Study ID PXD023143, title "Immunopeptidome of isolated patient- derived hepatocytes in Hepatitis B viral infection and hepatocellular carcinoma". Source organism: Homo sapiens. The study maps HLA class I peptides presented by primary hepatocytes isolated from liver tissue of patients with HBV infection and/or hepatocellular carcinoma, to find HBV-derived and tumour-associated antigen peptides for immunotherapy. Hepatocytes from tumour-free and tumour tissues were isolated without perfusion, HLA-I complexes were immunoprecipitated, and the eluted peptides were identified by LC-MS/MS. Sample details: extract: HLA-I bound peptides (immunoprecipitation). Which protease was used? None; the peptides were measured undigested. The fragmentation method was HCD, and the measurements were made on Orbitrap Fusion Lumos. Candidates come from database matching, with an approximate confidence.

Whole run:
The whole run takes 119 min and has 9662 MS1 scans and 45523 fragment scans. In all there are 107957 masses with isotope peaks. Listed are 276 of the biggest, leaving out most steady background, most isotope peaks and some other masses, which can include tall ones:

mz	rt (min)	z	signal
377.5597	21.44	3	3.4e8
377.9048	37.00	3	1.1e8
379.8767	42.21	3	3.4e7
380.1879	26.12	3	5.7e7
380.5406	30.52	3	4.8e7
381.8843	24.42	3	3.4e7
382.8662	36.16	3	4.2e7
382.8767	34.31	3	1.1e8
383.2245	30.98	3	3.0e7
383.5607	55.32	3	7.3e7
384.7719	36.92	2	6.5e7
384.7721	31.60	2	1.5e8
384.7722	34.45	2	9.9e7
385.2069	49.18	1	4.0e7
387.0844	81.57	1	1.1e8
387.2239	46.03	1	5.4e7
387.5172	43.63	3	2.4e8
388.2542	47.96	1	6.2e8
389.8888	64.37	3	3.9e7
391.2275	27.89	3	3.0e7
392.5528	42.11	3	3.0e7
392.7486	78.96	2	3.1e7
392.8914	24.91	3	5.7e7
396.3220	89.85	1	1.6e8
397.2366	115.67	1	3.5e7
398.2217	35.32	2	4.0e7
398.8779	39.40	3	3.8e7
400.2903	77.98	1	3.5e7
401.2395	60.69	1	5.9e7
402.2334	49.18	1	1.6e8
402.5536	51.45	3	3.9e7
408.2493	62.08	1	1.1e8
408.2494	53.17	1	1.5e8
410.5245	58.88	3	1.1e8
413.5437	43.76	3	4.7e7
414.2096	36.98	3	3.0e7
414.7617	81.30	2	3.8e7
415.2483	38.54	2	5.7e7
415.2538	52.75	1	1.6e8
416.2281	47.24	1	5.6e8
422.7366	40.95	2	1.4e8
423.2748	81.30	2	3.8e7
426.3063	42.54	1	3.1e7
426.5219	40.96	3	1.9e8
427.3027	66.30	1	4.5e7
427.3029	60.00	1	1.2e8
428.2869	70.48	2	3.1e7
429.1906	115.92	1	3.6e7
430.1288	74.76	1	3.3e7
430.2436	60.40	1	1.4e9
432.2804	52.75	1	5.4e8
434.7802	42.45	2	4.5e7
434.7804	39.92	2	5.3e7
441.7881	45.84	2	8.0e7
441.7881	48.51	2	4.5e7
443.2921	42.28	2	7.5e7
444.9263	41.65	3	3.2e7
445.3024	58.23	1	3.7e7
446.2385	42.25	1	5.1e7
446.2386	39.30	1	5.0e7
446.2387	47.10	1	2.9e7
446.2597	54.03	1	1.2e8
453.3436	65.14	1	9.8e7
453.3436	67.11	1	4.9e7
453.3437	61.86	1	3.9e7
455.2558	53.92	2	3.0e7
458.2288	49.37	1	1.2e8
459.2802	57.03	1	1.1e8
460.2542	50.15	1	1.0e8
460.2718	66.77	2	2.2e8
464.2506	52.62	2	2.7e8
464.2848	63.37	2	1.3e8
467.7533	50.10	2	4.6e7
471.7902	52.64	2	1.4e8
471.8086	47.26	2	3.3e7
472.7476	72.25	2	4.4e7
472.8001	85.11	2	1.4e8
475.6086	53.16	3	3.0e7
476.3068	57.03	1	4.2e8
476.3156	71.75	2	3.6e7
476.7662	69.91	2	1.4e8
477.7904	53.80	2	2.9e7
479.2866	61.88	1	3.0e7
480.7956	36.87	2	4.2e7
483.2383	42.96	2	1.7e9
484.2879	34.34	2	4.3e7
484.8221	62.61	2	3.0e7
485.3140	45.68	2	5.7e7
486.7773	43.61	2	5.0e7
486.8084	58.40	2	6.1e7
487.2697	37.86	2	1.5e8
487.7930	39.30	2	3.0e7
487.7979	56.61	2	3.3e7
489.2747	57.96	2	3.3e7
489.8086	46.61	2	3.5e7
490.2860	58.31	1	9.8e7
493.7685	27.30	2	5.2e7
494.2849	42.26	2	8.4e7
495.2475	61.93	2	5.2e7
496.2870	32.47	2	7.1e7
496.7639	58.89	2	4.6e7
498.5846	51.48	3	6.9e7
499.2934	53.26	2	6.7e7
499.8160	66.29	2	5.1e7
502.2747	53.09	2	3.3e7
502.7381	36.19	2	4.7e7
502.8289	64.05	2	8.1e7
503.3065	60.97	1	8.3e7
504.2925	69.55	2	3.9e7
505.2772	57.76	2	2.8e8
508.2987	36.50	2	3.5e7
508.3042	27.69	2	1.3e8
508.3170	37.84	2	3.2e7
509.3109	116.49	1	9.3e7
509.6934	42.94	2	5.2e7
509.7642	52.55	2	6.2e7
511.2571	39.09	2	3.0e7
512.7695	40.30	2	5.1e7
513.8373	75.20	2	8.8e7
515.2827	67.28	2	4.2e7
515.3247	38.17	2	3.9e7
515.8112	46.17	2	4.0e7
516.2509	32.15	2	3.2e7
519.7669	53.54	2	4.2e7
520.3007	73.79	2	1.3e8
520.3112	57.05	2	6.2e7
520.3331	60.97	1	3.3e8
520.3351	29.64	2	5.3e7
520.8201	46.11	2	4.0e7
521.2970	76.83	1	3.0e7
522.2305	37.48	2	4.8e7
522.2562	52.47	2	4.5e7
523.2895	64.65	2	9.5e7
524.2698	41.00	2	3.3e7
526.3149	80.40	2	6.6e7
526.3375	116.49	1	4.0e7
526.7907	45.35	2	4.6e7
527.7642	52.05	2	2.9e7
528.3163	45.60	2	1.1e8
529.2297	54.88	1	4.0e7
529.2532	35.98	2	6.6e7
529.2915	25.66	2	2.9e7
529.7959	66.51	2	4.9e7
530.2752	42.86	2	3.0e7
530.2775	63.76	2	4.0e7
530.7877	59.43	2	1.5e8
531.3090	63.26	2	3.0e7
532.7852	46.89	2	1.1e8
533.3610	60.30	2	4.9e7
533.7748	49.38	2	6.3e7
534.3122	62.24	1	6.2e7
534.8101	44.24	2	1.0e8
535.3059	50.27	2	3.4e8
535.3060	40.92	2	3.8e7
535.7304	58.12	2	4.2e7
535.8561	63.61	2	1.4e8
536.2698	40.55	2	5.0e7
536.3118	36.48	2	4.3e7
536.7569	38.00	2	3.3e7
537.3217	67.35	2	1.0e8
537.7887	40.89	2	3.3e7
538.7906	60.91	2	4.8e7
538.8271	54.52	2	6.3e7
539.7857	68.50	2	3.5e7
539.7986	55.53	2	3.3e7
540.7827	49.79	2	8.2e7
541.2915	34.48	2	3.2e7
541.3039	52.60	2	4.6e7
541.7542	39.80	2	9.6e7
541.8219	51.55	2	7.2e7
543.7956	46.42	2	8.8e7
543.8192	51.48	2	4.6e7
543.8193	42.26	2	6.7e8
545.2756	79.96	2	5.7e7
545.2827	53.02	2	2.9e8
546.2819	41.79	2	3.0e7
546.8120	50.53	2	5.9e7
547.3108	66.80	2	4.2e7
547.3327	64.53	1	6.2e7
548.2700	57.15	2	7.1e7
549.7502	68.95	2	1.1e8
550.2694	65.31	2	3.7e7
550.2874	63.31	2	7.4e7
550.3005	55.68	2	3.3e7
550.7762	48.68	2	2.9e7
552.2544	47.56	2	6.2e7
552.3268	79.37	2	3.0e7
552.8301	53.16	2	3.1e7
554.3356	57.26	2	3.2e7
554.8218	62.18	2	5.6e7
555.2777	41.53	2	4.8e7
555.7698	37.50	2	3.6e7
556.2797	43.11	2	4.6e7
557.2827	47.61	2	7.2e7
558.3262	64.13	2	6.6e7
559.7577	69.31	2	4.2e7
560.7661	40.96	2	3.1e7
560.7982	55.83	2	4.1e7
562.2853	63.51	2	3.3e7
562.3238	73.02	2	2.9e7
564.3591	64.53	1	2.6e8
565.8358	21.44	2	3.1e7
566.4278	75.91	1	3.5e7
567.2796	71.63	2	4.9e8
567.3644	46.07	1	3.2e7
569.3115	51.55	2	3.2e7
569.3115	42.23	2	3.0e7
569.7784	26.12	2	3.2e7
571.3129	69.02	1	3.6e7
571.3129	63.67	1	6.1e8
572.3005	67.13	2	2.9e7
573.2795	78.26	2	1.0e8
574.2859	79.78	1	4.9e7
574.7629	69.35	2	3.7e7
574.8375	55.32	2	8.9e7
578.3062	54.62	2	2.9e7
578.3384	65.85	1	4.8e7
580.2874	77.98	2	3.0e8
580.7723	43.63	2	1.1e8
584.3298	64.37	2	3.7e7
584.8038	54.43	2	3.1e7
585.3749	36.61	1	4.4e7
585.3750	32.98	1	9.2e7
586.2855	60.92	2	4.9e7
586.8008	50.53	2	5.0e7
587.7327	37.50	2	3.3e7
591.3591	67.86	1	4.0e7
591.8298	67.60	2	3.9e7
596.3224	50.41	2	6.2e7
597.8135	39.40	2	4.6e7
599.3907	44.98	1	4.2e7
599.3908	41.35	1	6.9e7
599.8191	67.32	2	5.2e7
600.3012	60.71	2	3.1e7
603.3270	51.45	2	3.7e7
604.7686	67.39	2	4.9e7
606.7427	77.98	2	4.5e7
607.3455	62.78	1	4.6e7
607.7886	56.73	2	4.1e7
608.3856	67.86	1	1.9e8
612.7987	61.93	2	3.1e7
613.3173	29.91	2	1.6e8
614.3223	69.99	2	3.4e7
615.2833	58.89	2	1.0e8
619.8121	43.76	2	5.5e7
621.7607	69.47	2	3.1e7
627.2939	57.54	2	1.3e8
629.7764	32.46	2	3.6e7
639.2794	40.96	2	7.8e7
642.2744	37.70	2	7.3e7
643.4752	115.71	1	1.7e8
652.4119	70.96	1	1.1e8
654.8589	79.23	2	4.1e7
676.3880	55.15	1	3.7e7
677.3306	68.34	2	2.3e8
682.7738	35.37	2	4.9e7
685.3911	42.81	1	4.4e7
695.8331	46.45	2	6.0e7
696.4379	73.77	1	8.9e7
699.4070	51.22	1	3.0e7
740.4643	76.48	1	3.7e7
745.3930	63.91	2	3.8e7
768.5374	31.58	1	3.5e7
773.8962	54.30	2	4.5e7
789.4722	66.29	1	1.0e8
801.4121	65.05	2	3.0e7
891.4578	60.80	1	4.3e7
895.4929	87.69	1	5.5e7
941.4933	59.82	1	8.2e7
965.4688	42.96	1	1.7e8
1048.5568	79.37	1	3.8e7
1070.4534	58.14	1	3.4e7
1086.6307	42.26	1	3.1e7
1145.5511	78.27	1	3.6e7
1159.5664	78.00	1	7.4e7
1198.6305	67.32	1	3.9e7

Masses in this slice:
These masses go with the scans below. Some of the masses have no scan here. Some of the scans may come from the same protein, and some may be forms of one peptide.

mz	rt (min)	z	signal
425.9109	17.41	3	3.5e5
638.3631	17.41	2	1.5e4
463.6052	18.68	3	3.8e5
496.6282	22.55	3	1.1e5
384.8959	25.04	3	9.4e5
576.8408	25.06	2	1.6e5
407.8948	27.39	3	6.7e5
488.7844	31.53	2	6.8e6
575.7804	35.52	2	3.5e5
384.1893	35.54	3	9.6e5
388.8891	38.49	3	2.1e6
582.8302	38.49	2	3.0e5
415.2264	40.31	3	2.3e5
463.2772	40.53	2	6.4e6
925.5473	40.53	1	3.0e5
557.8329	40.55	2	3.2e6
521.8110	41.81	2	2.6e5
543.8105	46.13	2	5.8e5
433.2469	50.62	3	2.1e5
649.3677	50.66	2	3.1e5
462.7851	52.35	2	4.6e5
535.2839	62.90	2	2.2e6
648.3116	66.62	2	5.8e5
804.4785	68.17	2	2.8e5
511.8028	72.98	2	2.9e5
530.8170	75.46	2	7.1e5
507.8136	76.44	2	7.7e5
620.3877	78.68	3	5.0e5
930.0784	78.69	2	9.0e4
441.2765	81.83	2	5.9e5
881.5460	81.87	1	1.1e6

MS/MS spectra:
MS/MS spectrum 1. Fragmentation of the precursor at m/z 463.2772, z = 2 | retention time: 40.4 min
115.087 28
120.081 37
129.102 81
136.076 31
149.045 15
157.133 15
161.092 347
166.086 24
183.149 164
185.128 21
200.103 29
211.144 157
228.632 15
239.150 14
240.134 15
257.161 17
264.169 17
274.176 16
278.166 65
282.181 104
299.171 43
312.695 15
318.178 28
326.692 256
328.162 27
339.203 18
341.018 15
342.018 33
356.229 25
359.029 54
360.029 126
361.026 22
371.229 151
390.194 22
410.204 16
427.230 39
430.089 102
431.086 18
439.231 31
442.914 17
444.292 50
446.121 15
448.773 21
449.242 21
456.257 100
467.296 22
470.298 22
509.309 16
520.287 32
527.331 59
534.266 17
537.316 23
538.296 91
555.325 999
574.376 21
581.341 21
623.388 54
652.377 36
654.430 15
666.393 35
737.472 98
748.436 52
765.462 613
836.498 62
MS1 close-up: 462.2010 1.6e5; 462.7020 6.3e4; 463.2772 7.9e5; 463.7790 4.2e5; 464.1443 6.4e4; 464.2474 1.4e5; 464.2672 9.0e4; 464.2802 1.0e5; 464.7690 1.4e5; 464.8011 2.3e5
Fragment matches: 161.092: y2 | 274.176: y3 | 371.229: y4 | 470.298: y5 | 257.161: b2 | 456.257: b4 | 228.632: b4(2+) | 555.325: b5 | 278.166: b5(2+) | 652.377: b6 | 326.692: b6(2+) | 765.462: b7 | 836.498: b8 | 239.150: b2-H2O | 240.134: b2-NH3 | 439.231: b4-NH3 | 537.316: b5-H2O | 538.296: b5-NH3 | 318.178: b6-NH3(2+) | 748.436: b7-NH3 | 527.331: a5 | 737.472: a7 | 157.133: internal LA-CO | 183.149: internal PL-CO | 185.128: internal LA | 200.103: internal QA | 211.144: internal PL | 282.181: internal PLA | 299.171: internal AQV | 328.162: internal QAQ | 427.230: internal QAQV
Candidate sequences:
* KQAQVPLAA: confident, 99%
Source protein: Protein transport protein Sec24C (SEC24C, P53992)

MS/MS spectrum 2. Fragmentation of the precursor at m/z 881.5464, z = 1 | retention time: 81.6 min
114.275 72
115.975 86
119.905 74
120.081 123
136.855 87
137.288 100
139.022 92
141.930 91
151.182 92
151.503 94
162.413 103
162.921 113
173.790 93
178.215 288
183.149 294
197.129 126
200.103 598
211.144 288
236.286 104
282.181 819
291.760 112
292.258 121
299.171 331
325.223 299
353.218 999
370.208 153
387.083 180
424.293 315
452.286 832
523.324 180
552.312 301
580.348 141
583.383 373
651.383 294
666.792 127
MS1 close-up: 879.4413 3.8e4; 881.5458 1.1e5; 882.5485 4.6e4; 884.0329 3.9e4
Fragment matches: 583.383: y6 | 200.103: b2 | 299.171: b3 | 580.348: b6 | 651.383: b7 | 282.181: internal PLA | 353.218: internal PLAA | 452.286: internal PLAAV
Candidate sequences:
* AQVPLAAVI: fairly confident, 90%
Source protein: Protein transport protein Sec24C (SEC24C, P53992)

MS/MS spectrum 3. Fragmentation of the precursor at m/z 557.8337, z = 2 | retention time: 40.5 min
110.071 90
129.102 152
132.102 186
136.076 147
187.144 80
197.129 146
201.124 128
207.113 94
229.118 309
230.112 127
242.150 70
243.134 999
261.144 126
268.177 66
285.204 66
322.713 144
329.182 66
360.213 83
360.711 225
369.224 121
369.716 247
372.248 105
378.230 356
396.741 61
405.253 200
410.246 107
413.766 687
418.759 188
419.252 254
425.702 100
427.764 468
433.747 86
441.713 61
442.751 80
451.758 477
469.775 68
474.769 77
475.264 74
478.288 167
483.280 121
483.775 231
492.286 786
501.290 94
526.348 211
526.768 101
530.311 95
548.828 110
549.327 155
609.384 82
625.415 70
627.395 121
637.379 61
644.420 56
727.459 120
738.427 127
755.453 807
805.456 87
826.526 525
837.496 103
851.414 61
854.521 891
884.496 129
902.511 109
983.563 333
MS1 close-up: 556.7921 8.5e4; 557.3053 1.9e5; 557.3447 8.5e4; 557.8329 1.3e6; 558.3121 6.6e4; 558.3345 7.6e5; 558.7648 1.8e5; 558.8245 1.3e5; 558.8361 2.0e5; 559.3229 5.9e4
Fragment matches: 132.102: y1 | 261.144: y2 | 360.213: y3 | 285.204: b2 | 526.348: b4 | 627.395: b5 | 755.453: b6 | 378.230: b6(2+) | 854.521: b7 | 427.764: b7(2+) | 983.563: b8 | 492.286: b8(2+) | 243.134: y2-H2O | 268.177: b2-NH3 | 609.384: b5-H2O | 738.427: b6-NH3 | 369.224: b6-H2O(2+) | 369.716: b6-NH3(2+) | 837.496: b7-NH3 | 418.759: b7-H2O(2+) | 419.252: b7-NH3(2+) | 483.280: b8-H2O(2+) | 483.775: b8-NH3(2+) | 727.459: a6 | 826.526: a7 | 548.828: precursor-H2O(2+) | 201.124: internal VE-CO | 229.118: internal VE | 230.112: internal QT | 242.150: internal LQ | 329.182: internal TQV
Candidate sequences:
* KRLQTQVEL: confident, 99%
Source protein: Switch-associated protein 70 (SWAP70, Q9UH65)

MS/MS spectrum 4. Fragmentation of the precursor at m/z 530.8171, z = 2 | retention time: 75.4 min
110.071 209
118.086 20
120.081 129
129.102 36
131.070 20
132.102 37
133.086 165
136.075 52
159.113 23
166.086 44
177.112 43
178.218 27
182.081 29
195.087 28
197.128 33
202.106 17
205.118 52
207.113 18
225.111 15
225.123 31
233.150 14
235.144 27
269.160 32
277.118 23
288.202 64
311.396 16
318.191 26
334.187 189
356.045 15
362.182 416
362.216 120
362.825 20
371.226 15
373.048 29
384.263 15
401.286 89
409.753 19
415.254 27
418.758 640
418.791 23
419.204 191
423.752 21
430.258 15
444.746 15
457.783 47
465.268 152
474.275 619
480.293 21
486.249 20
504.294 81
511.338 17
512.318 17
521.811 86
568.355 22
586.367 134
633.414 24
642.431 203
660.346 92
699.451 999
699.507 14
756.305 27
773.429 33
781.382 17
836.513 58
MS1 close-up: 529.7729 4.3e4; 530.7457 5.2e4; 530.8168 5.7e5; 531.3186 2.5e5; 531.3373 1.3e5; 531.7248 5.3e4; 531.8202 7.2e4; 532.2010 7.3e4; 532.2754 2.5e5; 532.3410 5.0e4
Fragment matches: 132.102: y1 | 288.202: y2 | 401.286: y3 | 642.431: y5 | 699.451: y6 | 836.513: y7 | 418.758: y7(2+) | 225.123: b2 | 362.182: b3 | 419.204: b4 | 660.346: b6 | 773.429: b7 | 465.268: b8(2+) | 384.263: y3-NH3 | 511.338: y4-H2O | 512.318: y4-NH3 | 207.113: b2-H2O | 197.128: a2 | 334.187: a3 | 521.811: precursor-H2O(2+) | 195.087: internal HG | 110.071: imm(H)
Candidate sequences:
* [Gln->pyro-Glu]-QLHGLQLRI: confident, 99%
Source protein: RNA cytosine C(5)-methyltransferase NSUN2 (NSUN2, Q08J23)

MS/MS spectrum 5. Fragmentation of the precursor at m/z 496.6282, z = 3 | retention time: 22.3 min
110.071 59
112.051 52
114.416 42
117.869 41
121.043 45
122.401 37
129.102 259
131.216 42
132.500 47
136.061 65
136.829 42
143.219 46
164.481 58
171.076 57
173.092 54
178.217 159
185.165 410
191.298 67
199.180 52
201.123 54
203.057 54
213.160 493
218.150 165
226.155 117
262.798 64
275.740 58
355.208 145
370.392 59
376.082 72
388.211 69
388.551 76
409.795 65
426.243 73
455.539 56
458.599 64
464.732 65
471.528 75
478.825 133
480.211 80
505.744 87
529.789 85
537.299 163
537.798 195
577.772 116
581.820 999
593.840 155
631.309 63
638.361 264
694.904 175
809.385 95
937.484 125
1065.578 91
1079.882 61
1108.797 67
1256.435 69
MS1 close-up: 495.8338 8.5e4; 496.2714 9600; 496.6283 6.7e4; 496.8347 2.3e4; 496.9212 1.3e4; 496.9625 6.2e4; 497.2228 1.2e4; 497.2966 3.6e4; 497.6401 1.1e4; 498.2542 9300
Fragment matches: 218.150: y2 | 355.208: y3 | 809.385: y7 | 937.484: y8 | 1065.578: y9 | 581.820: y10(2+) | 638.361: y11(2+) | 694.904: y12(2+) | 213.160: b2 | 201.123: y2-NH3 | 185.165: a2 | 226.155: internal PK | 110.071: imm(H)
Candidate sequences:
* VLLPKKTESHHKA: confident, 99%
Source protein: Histone H2A type 1-H (H2AC12, Q96KK5) (or a close relative)

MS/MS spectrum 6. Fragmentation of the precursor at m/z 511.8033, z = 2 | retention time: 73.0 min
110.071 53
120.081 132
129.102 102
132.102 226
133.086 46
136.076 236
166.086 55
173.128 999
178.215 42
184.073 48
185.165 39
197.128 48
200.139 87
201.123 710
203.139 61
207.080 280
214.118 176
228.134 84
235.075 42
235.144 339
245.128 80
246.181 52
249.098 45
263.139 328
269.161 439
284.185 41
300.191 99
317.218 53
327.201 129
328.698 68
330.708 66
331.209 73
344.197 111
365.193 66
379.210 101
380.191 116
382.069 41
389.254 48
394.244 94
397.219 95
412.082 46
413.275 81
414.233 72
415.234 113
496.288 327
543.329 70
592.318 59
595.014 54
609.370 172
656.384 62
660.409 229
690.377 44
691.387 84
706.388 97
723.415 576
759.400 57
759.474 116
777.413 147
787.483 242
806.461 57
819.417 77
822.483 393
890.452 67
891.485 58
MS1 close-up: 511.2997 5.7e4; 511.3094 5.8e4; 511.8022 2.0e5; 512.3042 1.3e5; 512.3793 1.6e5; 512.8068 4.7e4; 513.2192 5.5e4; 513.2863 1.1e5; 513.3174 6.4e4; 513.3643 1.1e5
Fragment matches: 132.102: y1 | 269.161: y2 | 397.219: y3 | 496.288: y4 | 609.370: y5 | 723.415: y6 | 822.483: y7 | 201.123: b2 | 300.191: b3 | 414.233: b4 | 379.210: y3-H2O | 380.191: y3-NH3 | 706.388: y6-NH3 | 173.128: a2 | 200.139: internal NI-CO | 214.118: internal VN | 228.134: internal NI | 327.201: internal LVN | 365.193: internal VQH | 110.071: imm(H)
Candidate sequences:
* SLVNIVQHI: confident, 99%
Source protein: E3 ubiquitin-protein ligase Topors (TOPORS, Q9NS56)

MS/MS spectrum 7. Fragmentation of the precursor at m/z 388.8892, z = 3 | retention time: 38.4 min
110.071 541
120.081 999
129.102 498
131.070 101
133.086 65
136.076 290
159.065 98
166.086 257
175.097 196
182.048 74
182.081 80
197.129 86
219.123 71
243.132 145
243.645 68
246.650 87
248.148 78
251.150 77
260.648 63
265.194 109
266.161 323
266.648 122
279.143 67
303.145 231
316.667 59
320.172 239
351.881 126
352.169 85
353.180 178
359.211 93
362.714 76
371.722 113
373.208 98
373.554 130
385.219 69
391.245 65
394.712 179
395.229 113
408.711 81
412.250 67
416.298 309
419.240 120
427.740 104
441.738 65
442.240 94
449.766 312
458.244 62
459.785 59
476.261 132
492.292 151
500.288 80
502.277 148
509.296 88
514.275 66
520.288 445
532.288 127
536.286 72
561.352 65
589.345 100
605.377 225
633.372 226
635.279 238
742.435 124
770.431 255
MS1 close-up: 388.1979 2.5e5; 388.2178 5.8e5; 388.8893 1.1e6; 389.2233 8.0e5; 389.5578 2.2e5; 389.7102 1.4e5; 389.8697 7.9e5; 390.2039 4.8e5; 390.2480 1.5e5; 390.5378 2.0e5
Fragment matches: 166.086: y1 | 395.229: y3 | 532.288: y4 | 266.648: y4(2+) | 320.172: b2 | 419.240: b3 | 520.288: b4 | 260.648: b4(2+) | 633.372: b5 | 770.431: b6 | 449.766: b7(2+) | 500.288: b8(2+) | 514.275: y4-H2O | 492.292: y8-H2O(2+) | 303.145: b2-NH3 | 502.277: b4-H2O | 391.245: a3 | 605.377: a5 | 742.435: a6 | 251.150: internal IH | 266.161: internal HK | 110.071: imm(H) | 120.081: imm(F) | 136.076: imm(Y)
Candidate sequences:
* YRVTIHKTF: confident, 99%
Source protein: Pre-mRNA-processing-splicing factor 8 (PRPF8, Q6P2Q9)

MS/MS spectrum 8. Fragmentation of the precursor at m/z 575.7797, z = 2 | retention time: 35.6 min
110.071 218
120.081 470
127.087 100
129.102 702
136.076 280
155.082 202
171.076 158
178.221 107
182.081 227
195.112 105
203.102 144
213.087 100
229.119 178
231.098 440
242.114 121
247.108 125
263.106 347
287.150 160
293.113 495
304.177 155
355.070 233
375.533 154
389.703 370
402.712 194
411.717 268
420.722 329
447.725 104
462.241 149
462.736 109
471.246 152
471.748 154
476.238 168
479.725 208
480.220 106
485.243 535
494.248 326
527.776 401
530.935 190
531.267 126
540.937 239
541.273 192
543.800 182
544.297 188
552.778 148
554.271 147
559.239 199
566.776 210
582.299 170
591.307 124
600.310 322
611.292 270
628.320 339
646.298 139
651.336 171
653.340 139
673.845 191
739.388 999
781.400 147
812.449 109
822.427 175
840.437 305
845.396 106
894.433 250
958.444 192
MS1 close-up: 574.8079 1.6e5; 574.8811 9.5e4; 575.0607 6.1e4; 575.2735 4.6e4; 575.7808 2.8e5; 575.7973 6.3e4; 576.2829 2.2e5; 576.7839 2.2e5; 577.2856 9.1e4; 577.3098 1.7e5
Fragment matches: 182.081: y1 | 304.177: b2 | 554.271: b4 | 611.292: b5 | 739.388: b6 | 840.437: b7 | 420.722: b7(2+) | 485.243: b8(2+) | 293.113: y2-H2O | 287.150: b2-NH3 | 822.427: b7-H2O | 411.717: b7-H2O(2+) | 476.238: b8-H2O(2+) | 566.776: precursor-H2O(2+) | 120.081: imm(F) | 136.076: imm(Y)
Candidate sequences:
* FRYSGKTEY: confident, 99%
Source protein: Band 4.1-like protein 5 (EPB41L5, Q9HCM4)

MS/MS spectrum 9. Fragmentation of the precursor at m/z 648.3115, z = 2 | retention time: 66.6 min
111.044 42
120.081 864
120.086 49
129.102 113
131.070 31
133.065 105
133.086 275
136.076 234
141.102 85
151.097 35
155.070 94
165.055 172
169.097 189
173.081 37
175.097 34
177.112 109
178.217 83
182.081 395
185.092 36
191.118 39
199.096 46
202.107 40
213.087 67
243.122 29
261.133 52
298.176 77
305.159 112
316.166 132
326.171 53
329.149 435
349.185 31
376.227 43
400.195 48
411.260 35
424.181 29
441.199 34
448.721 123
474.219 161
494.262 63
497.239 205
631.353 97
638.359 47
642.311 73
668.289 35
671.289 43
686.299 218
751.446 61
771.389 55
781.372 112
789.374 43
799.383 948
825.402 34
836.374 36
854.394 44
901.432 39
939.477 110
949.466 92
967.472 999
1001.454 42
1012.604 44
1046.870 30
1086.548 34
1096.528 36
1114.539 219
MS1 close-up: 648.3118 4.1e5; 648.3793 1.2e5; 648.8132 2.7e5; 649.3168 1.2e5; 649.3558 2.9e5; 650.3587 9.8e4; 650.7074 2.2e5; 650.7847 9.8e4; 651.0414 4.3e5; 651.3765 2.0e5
Fragment matches: 182.081: y1 | 329.149: y2 | 497.239: y4 | 474.219: b4 | 686.299: b6 | 799.383: b7 | 400.195: b7(2+) | 448.721: b8(2+) | 967.472: b9 | 1114.539: b10 | 668.289: b6-H2O | 781.372: b7-H2O | 949.466: b9-H2O | 1096.528: b10-H2O | 771.389: a7 | 939.477: a9 | 1086.548: a10 | 141.102: internal PA-CO | 169.097: internal PA | 185.092: internal DP-CO | 213.087: internal DP | 316.166: internal PAF | 326.171: internal PDL | 441.199: internal DPDL | 494.262: internal PDLPA | 120.081: imm(F) | 136.076: imm(Y)
Candidate sequences:
* KTEDPDLPAFY: confident, 99%
Source protein: Pre-mRNA-processing-splicing factor 8 (PRPF8, Q6P2Q9)

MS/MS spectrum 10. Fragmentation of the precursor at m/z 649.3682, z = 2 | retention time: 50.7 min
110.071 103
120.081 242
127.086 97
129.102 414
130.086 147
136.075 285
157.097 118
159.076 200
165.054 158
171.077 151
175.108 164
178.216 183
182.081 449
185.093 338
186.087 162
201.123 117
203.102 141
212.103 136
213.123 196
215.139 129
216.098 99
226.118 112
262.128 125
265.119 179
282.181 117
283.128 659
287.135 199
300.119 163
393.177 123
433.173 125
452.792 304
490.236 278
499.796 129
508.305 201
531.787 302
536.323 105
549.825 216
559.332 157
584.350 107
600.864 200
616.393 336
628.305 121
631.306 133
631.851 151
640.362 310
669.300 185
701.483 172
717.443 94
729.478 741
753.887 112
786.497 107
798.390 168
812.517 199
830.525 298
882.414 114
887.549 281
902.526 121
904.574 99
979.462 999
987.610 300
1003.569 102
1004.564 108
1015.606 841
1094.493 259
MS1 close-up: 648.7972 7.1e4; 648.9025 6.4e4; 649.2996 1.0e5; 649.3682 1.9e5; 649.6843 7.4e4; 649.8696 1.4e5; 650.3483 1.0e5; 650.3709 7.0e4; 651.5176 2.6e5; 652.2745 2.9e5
Fragment matches: 182.081: y1 | 283.128: y2 | 616.393: b5 | 729.478: b6 | 830.525: b7 | 887.549: b8 | 1015.606: b9 | 508.305: b9(2+) | 265.119: y2-H2O | 393.177: y3-H2O | 812.517: b7-H2O | 499.796: b9-NH3(2+) | 549.825: b10-H2O(2+) | 701.483: a6 | 987.610: a9 | 640.362: precursor-H2O(2+) | 287.135: internal TGQ | 120.081: imm(F) | 136.075: imm(Y)
Candidate sequences:
* KRAFIITGQTY: confident, 99%
Source protein: Adenylosuccinate lyase (ADSL, P30566)

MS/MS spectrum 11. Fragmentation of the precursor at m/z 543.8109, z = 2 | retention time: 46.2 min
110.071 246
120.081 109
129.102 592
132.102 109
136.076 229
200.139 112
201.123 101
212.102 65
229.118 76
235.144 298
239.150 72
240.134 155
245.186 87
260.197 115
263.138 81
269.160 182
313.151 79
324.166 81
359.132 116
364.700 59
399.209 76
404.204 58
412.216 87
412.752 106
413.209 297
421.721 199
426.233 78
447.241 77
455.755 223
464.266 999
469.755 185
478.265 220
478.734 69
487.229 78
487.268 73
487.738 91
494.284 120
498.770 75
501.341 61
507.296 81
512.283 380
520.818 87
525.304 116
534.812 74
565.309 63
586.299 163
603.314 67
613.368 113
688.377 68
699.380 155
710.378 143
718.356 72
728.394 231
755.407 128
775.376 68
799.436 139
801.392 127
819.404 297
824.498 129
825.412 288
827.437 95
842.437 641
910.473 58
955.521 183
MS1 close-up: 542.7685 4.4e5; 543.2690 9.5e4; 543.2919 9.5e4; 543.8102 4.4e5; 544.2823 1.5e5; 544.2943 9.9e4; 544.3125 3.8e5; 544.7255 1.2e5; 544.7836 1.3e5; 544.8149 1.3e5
Fragment matches: 132.102: y1 | 245.186: y2 | 613.368: b5 | 728.394: b6 | 364.700: b6(2+) | 842.437: b7 | 421.721: b7(2+) | 955.521: b8 | 478.265: b8(2+) | 239.150: b2-H2O | 240.134: b2-NH3 | 710.378: b6-H2O | 825.412: b7-NH3 | 413.209: b7-NH3(2+) | 469.755: b8-NH3(2+)
Candidate sequences:
* KQKDIDNII: confident, 99%
Source protein: SEC14-like protein 2 (SEC14L2, O76054)
Probably co-isolated: VYSHVIQKL, 2+, precursor 543.82. Ions: 260.197: y2 | 263.138: b2 | 487.229: b4 | 501.341: y4 | 586.299: b5 | 699.380: b6 | 824.498: y7 | 827.437: b7

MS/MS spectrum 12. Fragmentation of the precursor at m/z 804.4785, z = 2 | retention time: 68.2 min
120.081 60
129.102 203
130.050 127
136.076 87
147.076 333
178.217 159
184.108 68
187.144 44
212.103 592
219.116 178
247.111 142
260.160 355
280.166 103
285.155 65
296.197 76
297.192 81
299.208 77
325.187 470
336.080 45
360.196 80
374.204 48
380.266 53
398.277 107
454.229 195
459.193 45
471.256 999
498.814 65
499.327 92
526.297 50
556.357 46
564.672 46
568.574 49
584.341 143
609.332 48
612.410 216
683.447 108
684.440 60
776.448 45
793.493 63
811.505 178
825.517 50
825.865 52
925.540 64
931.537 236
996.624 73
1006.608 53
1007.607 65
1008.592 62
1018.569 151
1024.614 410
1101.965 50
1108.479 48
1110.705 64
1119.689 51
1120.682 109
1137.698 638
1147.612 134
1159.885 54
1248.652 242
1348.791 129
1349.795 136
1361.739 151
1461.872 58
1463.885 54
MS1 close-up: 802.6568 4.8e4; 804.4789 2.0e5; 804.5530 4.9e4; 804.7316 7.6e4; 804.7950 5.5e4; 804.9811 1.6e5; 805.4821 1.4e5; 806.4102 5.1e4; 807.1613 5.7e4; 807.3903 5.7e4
Fragment matches: 147.076: y1 | 260.160: y2 | 374.204: y3 | 471.256: y4 | 584.341: y5 | 299.208: b3 | 398.277: b4 | 499.327: b5 | 612.410: b6 | 683.447: b7 | 811.505: b8 | 925.540: b10 | 1024.614: b11 | 1137.698: b12 | 1348.791: b14 | 1461.872: b15 | 130.050: y1-NH3 | 454.229: y4-NH3 | 380.266: b4-H2O | 793.493: b8-H2O | 1006.608: b11-H2O | 1119.689: b12-H2O | 1120.682: b12-NH3 | 996.624: a11 | 184.108: internal PN-CO | 212.103: internal PN | 325.187: internal LPN | 1007.607: b11-H2O M+1 | 1349.795: b14 M+1
Candidate sequences:
* LGKVTIAQGGVLPNIQ: confident, 99%
Source protein: Histone H2A type 1-H (H2AC12, Q96KK5) (or a close relative)

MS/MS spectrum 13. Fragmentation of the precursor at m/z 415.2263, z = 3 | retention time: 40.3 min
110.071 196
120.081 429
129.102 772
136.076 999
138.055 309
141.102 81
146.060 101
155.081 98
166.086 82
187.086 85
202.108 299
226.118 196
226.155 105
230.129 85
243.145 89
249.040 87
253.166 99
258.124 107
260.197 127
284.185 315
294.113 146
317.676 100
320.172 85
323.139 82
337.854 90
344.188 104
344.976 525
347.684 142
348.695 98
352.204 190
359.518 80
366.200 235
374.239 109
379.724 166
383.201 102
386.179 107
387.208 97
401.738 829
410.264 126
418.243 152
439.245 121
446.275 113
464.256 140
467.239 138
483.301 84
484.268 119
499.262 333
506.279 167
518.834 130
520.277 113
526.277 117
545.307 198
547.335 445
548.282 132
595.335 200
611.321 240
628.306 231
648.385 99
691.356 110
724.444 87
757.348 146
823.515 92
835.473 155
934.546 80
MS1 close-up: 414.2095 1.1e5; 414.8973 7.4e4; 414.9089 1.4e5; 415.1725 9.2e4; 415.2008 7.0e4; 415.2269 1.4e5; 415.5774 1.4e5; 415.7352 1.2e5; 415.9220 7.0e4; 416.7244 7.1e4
Fragment matches: 260.197: y2 | 374.239: y3 | 499.262: b4 | 628.306: b5 | 757.348: b6 | 253.166: b2-NH3
Candidate sequences:
* IRNDEELNKL: fairly confident, 90%
Source protein: Histone H2A type 1-H (H2AC12, Q96KK5) (or a close relative)

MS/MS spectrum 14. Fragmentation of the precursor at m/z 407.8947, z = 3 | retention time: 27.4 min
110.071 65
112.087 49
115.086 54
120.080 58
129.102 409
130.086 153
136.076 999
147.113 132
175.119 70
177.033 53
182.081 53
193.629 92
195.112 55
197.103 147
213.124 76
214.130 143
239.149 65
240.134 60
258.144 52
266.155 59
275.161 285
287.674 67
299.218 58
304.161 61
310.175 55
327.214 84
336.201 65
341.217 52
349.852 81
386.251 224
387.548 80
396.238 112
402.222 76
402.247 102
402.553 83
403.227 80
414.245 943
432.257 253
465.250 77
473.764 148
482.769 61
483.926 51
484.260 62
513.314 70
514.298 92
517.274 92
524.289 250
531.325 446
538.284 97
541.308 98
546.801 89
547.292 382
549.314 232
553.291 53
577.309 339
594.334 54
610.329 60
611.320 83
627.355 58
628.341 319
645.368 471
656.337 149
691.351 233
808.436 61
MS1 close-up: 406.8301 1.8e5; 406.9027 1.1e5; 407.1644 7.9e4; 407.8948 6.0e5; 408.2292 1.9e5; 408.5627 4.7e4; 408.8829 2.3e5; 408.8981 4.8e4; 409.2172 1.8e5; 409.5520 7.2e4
Fragment matches: 147.113: y1 | 432.257: y3 | 531.325: y4 | 645.368: y5 | 808.436: y6 | 214.130: b2 | 327.214: b3 | 414.245: b4 | 577.309: b5 | 691.351: b6 | 473.764: b8(2+) | 538.284: b9(2+) | 129.102: y1-H2O | 130.086: y1-NH3 | 258.144: y2-H2O | 513.314: y4-H2O | 514.298: y4-NH3 | 627.355: y5-H2O | 628.341: y5-NH3 | 197.103: b2-NH3 | 396.238: b4-H2O | 465.250: b8-NH3(2+) | 299.218: a3 | 386.251: a4 | 549.314: a5 | 402.222: precursor-NH3(3+) | 112.087: imm(R-NH3) | 136.076: imm(Y) | 402.553: precursor-NH3(3+) M+1
Candidate sequences:
* GRLSYNVREK: confident, 99%
Source protein: Serine/arginine-rich splicing factor 6 (SRSF6, Q13247)

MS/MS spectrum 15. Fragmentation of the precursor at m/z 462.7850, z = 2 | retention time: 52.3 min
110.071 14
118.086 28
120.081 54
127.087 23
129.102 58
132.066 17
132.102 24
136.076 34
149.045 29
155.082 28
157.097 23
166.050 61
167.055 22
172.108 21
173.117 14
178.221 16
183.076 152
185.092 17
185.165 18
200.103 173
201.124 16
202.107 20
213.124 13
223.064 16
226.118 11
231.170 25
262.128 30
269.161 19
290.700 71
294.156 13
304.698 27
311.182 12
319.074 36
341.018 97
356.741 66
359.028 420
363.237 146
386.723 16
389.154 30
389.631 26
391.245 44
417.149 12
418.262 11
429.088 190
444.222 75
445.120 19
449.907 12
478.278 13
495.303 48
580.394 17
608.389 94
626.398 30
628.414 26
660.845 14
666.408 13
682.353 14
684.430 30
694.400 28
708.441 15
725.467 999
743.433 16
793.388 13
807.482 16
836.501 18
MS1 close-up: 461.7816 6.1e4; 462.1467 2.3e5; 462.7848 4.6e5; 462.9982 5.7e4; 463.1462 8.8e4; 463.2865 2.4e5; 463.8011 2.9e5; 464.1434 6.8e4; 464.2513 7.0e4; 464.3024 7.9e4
Fragment matches: 118.086: y1 | 231.170: y2 | 628.414: y6 | 725.467: y7 | 363.237: y7(2+) | 200.103: b2 | 694.400: b7 | 807.482: b8 | 708.441: y7-NH3 | 836.501: y8-NH3 | 183.076: b2-NH3 | 172.108: a2 | 269.161: a3 | 666.408: a7 | 127.087: internal PG-CO | 155.082: internal PG | 226.118: internal QP | 311.182: internal PGR | 495.303: internal PGRAL | 608.389: internal PGRALL
Candidate sequences:
* AQPGRALLV: confident, 99%
Source protein: Long-chain fatty acid transport protein 5 (SLC27A5, Q9Y2P5)

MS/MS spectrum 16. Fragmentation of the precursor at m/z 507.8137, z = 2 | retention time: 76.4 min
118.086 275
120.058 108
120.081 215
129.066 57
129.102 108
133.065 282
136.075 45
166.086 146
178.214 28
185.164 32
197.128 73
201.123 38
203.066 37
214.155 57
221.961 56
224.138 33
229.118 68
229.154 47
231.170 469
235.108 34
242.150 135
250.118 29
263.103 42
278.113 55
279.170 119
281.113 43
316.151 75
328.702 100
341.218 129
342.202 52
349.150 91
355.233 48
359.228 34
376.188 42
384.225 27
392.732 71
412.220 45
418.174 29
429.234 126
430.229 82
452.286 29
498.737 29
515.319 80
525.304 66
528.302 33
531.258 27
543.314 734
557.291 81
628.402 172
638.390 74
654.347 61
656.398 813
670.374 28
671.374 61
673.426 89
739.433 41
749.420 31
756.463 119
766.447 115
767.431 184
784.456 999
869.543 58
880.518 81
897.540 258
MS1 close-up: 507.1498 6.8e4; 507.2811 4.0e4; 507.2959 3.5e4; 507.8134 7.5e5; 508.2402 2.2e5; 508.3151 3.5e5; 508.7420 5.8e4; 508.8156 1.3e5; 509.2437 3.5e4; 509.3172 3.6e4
Fragment matches: 118.086: y1 | 231.170: y2 | 359.228: y3 | 430.229: b4 | 543.314: b5 | 656.398: b6 | 328.702: b6(2+) | 784.456: b7 | 392.732: b7(2+) | 897.540: b8 | 341.218: y3-H2O | 342.202: y3-NH3 | 412.220: b4-H2O | 525.304: b5-H2O | 638.390: b6-H2O | 766.447: b7-H2O | 767.431: b7-NH3 | 880.518: b8-NH3 | 515.319: a5 | 628.402: a6 | 756.463: a7 | 869.543: a8 | 201.123: internal DL-CO | 203.066: internal SD | 214.155: internal IQ-CO | 229.118: internal DL | 242.150: internal IQ | 316.151: internal SDL | 355.233: internal LIQ | 429.234: internal SDLI
Candidate sequences:
* KVSDLIQLV: confident, 99%
Source protein: CDK5 regulatory subunit-associated protein 2 (CDK5RAP2, Q96SN8)

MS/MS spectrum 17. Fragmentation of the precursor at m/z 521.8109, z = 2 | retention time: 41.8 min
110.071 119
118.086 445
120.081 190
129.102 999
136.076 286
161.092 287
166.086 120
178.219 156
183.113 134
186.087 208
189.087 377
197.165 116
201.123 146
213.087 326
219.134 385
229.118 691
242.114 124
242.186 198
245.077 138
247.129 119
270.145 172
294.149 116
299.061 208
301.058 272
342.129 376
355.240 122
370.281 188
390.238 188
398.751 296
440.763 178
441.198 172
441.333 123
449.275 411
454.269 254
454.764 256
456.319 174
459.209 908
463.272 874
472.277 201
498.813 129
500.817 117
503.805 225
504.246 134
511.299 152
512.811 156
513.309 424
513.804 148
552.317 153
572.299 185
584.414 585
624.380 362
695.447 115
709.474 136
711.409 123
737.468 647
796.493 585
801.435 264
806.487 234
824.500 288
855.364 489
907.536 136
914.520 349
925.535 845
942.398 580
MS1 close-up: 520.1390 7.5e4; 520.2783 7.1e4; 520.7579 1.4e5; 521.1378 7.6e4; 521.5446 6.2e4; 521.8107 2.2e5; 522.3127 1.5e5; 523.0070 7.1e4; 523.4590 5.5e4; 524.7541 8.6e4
Fragment matches: 118.086: y1 | 247.129: y2 | 459.209: y4 | 801.435: y7 | 914.520: y8 | 242.186: b2 | 370.281: b3 | 584.414: b5 | 796.493: b7 | 398.751: b7(2+) | 925.535: b8 | 463.272: b8(2+) | 229.118: y2-H2O | 441.198: y4-H2O | 390.238: b7-NH3(2+) | 454.269: b8-H2O(2+) | 512.811: precursor-H2O(2+) | 213.087: internal PD | 245.077: internal DE | 342.129: internal PDE | 456.319: internal LKTL
Candidate sequences:
* KLKTLPDEV: confident, 99%
Source protein: Apoptosis inhibitor 5 (API5, Q9BZZ5)

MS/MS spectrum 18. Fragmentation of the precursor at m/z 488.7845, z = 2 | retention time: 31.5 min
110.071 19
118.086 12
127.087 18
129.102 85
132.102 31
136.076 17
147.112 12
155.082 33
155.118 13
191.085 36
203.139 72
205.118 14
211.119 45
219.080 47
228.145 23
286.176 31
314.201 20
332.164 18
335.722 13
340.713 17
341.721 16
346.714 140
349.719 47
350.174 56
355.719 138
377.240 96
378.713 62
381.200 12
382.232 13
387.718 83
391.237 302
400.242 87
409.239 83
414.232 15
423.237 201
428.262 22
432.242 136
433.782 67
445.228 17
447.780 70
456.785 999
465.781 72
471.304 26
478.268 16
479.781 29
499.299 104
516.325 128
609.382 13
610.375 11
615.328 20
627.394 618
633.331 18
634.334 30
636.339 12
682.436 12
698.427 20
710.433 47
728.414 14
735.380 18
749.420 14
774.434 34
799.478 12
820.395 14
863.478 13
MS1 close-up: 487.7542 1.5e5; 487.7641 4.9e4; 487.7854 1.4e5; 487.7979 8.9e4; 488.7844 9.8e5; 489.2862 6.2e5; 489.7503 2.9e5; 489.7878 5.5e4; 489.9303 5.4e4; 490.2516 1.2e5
Fragment matches: 132.102: y1 | 203.139: y2 | 350.174: y3 | 478.268: y4 | 636.339: y6 | 749.420: y7 | 228.145: b2 | 428.262: b4 | 499.299: b5 | 627.394: b6 | 314.201: b6(2+) | 774.434: b7 | 387.718: b7(2+) | 423.237: b8(2+) | 286.176: y3-CH4SO | 332.164: y3-H2O | 211.119: b2-NH3 | 609.382: b6-H2O | 710.433: b7-CH4SO | 378.713: b7-H2O(2+) | 414.232: b8-H2O(2+) | 471.304: a5 | 456.785: precursor-CH4SO(2+) | 479.781: precursor-H2O(2+)
Candidate sequences:
* ARLSAKM[Oxidation]AL: confident, 99%
Source protein: Phospholipid transfer protein (PLTP, P55058)

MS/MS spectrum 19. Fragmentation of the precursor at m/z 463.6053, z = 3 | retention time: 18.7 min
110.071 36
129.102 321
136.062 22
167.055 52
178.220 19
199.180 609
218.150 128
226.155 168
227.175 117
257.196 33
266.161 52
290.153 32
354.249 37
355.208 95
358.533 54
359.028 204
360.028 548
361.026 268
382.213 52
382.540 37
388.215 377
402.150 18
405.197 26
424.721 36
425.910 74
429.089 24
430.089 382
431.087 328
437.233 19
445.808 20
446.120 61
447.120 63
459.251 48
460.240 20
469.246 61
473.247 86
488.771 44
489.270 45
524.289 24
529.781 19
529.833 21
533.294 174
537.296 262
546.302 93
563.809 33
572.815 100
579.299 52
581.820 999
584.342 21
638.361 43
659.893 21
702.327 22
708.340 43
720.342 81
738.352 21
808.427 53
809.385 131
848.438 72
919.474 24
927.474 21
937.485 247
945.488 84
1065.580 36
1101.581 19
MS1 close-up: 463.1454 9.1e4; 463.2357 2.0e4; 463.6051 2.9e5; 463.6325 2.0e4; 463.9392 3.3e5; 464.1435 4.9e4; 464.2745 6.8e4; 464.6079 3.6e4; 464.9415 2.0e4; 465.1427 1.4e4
Against scan 5, this peptide measures about 99.07 Da lighter. Recurring here: that scan's y2, y3, y7, y8, y9, y10(2+) and y11(2+).
Fragment matches: 218.150: y2 | 355.208: y3 | 579.299: y5 | 290.153: y5(2+) | 708.340: y6 | 809.385: y7 | 405.197: y7(2+) | 937.485: y8 | 469.246: y8(2+) | 1065.580: y9 | 533.294: y9(2+) | 581.820: y10(2+) | 388.215: y10(3+) | 638.361: y11(2+) | 425.910: y11(3+) | 227.175: b2 | 919.474: y8-H2O | 460.240: y8-H2O(2+) | 524.289: y9-H2O(2+) | 572.815: y10-H2O(2+) | 199.180: a2 | 226.155: internal PK | 257.196: internal KK | 266.161: internal HK | 354.249: internal PKK | 584.342: internal PKKTE | 110.071: imm(H)
Candidate sequences:
* LLPKKTESHHKA: confident, 99%
Source protein: Histone H2A type 1-H (H2AC12, Q96KK5) (or a close relative)

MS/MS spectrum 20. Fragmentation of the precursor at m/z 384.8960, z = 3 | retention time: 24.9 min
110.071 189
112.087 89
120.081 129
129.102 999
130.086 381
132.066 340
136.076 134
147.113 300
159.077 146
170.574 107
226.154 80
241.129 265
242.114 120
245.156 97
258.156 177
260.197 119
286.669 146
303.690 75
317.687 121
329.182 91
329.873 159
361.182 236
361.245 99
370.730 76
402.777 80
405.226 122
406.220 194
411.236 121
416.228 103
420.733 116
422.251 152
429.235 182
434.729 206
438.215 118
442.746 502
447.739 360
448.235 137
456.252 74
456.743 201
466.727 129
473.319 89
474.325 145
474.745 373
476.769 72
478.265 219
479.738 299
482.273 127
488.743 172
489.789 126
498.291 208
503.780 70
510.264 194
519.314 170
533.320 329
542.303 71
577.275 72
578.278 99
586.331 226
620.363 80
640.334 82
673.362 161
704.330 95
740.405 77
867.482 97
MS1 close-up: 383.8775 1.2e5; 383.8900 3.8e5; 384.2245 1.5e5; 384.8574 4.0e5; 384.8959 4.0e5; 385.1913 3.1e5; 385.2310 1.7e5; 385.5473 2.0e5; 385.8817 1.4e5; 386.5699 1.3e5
Fragment matches: 147.113: y1 | 260.197: y2 | 361.245: y3 | 519.314: y5 | 620.363: y6 | 258.156: b2 | 405.226: b3 | 533.320: b4 | 317.687: b5(2+) | 129.102: y1-H2O | 130.086: y1-NH3 | 241.129: b2-NH3 | 112.087: imm(R-NH3) | 120.081: imm(F)
Candidate sequences:
* TRFKTGTTLK: confident, 99%
Source protein: C4b-binding protein alpha chain (C4BPA, P04003)

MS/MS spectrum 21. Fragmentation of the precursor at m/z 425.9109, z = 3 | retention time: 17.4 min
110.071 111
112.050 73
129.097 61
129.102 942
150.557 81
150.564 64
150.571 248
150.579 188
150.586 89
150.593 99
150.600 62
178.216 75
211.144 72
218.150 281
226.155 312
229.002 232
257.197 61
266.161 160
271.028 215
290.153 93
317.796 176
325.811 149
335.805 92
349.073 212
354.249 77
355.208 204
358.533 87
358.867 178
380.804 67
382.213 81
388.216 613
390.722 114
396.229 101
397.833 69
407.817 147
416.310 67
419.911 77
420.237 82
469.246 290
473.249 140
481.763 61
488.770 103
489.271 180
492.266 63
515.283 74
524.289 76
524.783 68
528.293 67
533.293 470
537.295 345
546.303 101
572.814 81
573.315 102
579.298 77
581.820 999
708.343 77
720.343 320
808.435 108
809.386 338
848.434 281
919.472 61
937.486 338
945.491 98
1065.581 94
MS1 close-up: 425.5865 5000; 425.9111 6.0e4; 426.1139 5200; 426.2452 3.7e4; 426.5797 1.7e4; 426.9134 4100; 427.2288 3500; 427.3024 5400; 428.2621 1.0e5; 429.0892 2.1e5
Compared with scan 19, this peptide measures about 113.08 Da lighter. The peaks in common include scan 19's y6, y7, y8, y8(2+), y9, y9(2+), y10(2+) and y10(3+).
Fragment matches: 218.150: y2 | 355.208: y3 | 492.266: y4 | 579.298: y5 | 290.153: y5(2+) | 708.343: y6 | 809.386: y7 | 937.486: y8 | 469.246: y8(2+) | 1065.581: y9 | 533.293: y9(2+) | 581.820: y10(2+) | 388.216: y10(3+) | 211.144: b2 | 919.472: y8-H2O | 524.289: y9-H2O(2+) | 524.783: y9-NH3(2+) | 572.814: y10-H2O(2+) | 419.911: precursor-H2O(3+) | 420.237: precursor-NH3(3+) | 354.249: internal PKK | 110.071: imm(H) | 573.315: y10-H2O(2+) M+1
Candidate sequences:
* LPKKTESHHKA: confident, 99%
Source protein: Histone H2A type 1-H (H2AC12, Q96KK5) (or a close relative)

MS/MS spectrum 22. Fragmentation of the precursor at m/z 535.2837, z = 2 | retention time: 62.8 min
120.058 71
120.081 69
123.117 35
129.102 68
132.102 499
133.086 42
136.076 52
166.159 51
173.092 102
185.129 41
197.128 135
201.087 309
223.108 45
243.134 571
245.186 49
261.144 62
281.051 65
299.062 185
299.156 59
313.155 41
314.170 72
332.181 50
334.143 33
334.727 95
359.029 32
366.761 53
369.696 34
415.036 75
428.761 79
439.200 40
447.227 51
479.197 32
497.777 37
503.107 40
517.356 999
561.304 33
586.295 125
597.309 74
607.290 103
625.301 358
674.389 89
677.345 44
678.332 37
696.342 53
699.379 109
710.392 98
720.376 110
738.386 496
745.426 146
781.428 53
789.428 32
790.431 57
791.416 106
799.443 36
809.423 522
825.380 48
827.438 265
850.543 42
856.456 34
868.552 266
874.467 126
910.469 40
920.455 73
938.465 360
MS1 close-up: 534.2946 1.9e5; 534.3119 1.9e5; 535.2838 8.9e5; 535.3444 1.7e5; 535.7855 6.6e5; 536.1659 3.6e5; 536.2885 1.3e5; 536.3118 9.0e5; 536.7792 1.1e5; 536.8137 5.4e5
Fragment matches: 132.102: y1 | 261.144: y2 | 332.181: y3 | 439.200: b3 | 625.301: b5 | 313.155: b5(2+) | 738.386: b6 | 369.696: b6(2+) | 809.423: b7 | 938.465: b8 | 243.134: y2-H2O | 314.170: y3-H2O | 561.304: b5-CH4SO | 607.290: b5-H2O | 674.389: b6-CH4SO | 720.376: b6-H2O | 745.426: b7-CH4SO | 791.416: b7-H2O | 874.467: b8-CH4SO | 920.455: b8-H2O | 597.309: a5 | 710.392: a6 | 781.428: a7 | 910.469: a8 | 173.092: internal AE-CO | 185.129: internal IA | 201.087: internal AE | 334.143: internal M[Oxidation]SV | 447.227: internal M[Oxidation]SVI | 136.076: imm(Y)
Candidate sequences:
* KYM[Oxidation]SVIAEL: confident, 99%
Source protein: ATP synthase mitochondrial F1 complex assembly factor 1 (ATPAF1, Q5TC12)

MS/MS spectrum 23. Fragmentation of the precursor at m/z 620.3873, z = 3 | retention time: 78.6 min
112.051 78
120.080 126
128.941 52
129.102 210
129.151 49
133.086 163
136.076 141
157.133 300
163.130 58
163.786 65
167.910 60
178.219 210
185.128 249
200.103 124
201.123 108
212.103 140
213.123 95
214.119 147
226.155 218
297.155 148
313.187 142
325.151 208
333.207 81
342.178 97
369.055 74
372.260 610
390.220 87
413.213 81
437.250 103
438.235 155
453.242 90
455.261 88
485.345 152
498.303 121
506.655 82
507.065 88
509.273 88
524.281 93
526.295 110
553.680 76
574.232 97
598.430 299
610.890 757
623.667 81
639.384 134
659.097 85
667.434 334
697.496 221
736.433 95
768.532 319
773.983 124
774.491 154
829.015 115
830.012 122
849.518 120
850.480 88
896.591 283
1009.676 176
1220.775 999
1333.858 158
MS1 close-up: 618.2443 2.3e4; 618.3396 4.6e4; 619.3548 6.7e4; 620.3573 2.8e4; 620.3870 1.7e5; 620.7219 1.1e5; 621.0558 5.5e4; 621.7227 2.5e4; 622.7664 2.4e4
Fragment matches: 372.260: y3 | 485.345: y4 | 598.430: y5 | 697.496: y6 | 768.532: y7 | 896.591: y8 | 1009.676: y9 | 1220.775: y11 | 610.890: y11(2+) | 1333.858: y12 | 667.434: y12(2+) | 773.983: y15(2+) | 185.128: b2 | 313.187: b3 | 526.295: b6 | 639.384: b7 | 736.433: b8 | 850.480: b9 | 129.102: y1-H2O | 509.273: b6-NH3 | 157.133: a2 | 498.303: a6 | 200.103: internal AQ | 212.103: internal PN | 214.119: internal GGV | 226.155: internal PK | 342.178: internal QGGV | 453.242: internal PNIQ | 524.281: internal PNIQA | 774.491: y15(2+) M+1
Candidate sequences:
* IAQGGVLPNIQAVLLPKK: confident, 99%
Source protein: Histone H2A type 1-H (H2AC12, Q96KK5) (or a close relative)

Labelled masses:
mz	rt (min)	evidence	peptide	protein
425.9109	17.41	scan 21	LPKKTESHHKA	H2AC12 (or a close relative)
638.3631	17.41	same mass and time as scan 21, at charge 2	LPKKTESHHKA	H2AC12 (or a close relative)
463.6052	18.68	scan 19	LLPKKTESHHKA	H2AC12 (or a close relative)
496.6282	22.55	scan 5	VLLPKKTESHHKA	H2AC12 (or a close relative)
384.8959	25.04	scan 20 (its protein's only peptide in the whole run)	TRFKTGTTLK	C4BPA (rests on one peptide)
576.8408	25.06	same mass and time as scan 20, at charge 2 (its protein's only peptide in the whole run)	TRFKTGTTLK	C4BPA (rests on one peptide)
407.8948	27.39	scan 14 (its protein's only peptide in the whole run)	GRLSYNVREK	SRSF6 (rests on one peptide)
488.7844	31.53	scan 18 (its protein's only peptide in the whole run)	ARLSAKM[Oxidation]AL	PLTP (rests on one peptide)
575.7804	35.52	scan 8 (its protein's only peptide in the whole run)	FRYSGKTEY	EPB41L5 (rests on one peptide)
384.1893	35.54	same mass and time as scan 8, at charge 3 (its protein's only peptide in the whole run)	FRYSGKTEY	EPB41L5 (rests on one peptide)
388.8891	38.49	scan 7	YRVTIHKTF	PRPF8
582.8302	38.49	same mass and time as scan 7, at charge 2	YRVTIHKTF	PRPF8
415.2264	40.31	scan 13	IRNDEELNKL	H2AC12 (or a close relative)
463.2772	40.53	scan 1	KQAQVPLAA	SEC24C
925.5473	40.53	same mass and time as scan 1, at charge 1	KQAQVPLAA	SEC24C
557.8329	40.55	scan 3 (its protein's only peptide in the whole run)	KRLQTQVEL	SWAP70 (rests on one peptide)
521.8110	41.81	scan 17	KLKTLPDEV	API5
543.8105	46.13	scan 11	KQKDIDNII	SEC14L2
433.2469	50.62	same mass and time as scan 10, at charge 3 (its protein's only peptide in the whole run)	KRAFIITGQTY	ADSL (rests on one peptide)
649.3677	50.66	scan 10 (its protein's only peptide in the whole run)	KRAFIITGQTY	ADSL (rests on one peptide)
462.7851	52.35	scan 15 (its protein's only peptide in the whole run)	AQPGRALLV	SLC27A5 (rests on one peptide)
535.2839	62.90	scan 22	KYM[Oxidation]SVIAEL	ATPAF1
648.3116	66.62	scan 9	KTEDPDLPAFY	PRPF8
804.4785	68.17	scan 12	LGKVTIAQGGVLPNIQ	H2AC12 (or a close relative)
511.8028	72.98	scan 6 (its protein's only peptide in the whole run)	SLVNIVQHI	TOPORS (rests on one peptide)
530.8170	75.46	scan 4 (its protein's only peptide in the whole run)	[Gln->pyro-Glu]-QLHGLQLRI	NSUN2 (rests on one peptide)
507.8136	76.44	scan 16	KVSDLIQLV	CDK5RAP2
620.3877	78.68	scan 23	IAQGGVLPNIQAVLLPKK	H2AC12 (or a close relative)
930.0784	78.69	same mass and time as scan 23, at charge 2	IAQGGVLPNIQAVLLPKK	H2AC12 (or a close relative)
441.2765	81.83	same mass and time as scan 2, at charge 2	AQVPLAAVI	SEC24C
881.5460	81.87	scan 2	AQVPLAAVI	SEC24C

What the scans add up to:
- Scans 1 and 2: 2 peptides of Protein transport protein Sec24C (SEC24C, P53992). These scans cover residues 389-399 of its 1094 residues.
- Scans 5, 12, 13, 19, 21 and 23: 6 peptides of Histone H2A type 1-H (H2AC12, Q96KK5). These scans cover residues 88-127 of its 128 residues. Each could also come from a close relative.
- Scans 7 and 9: 2 peptides of Pre-mRNA-processing-splicing factor 8 (PRPF8, Q6P2Q9). These scans cover residues 341-351 and 1786-1794 of its 2335 residues.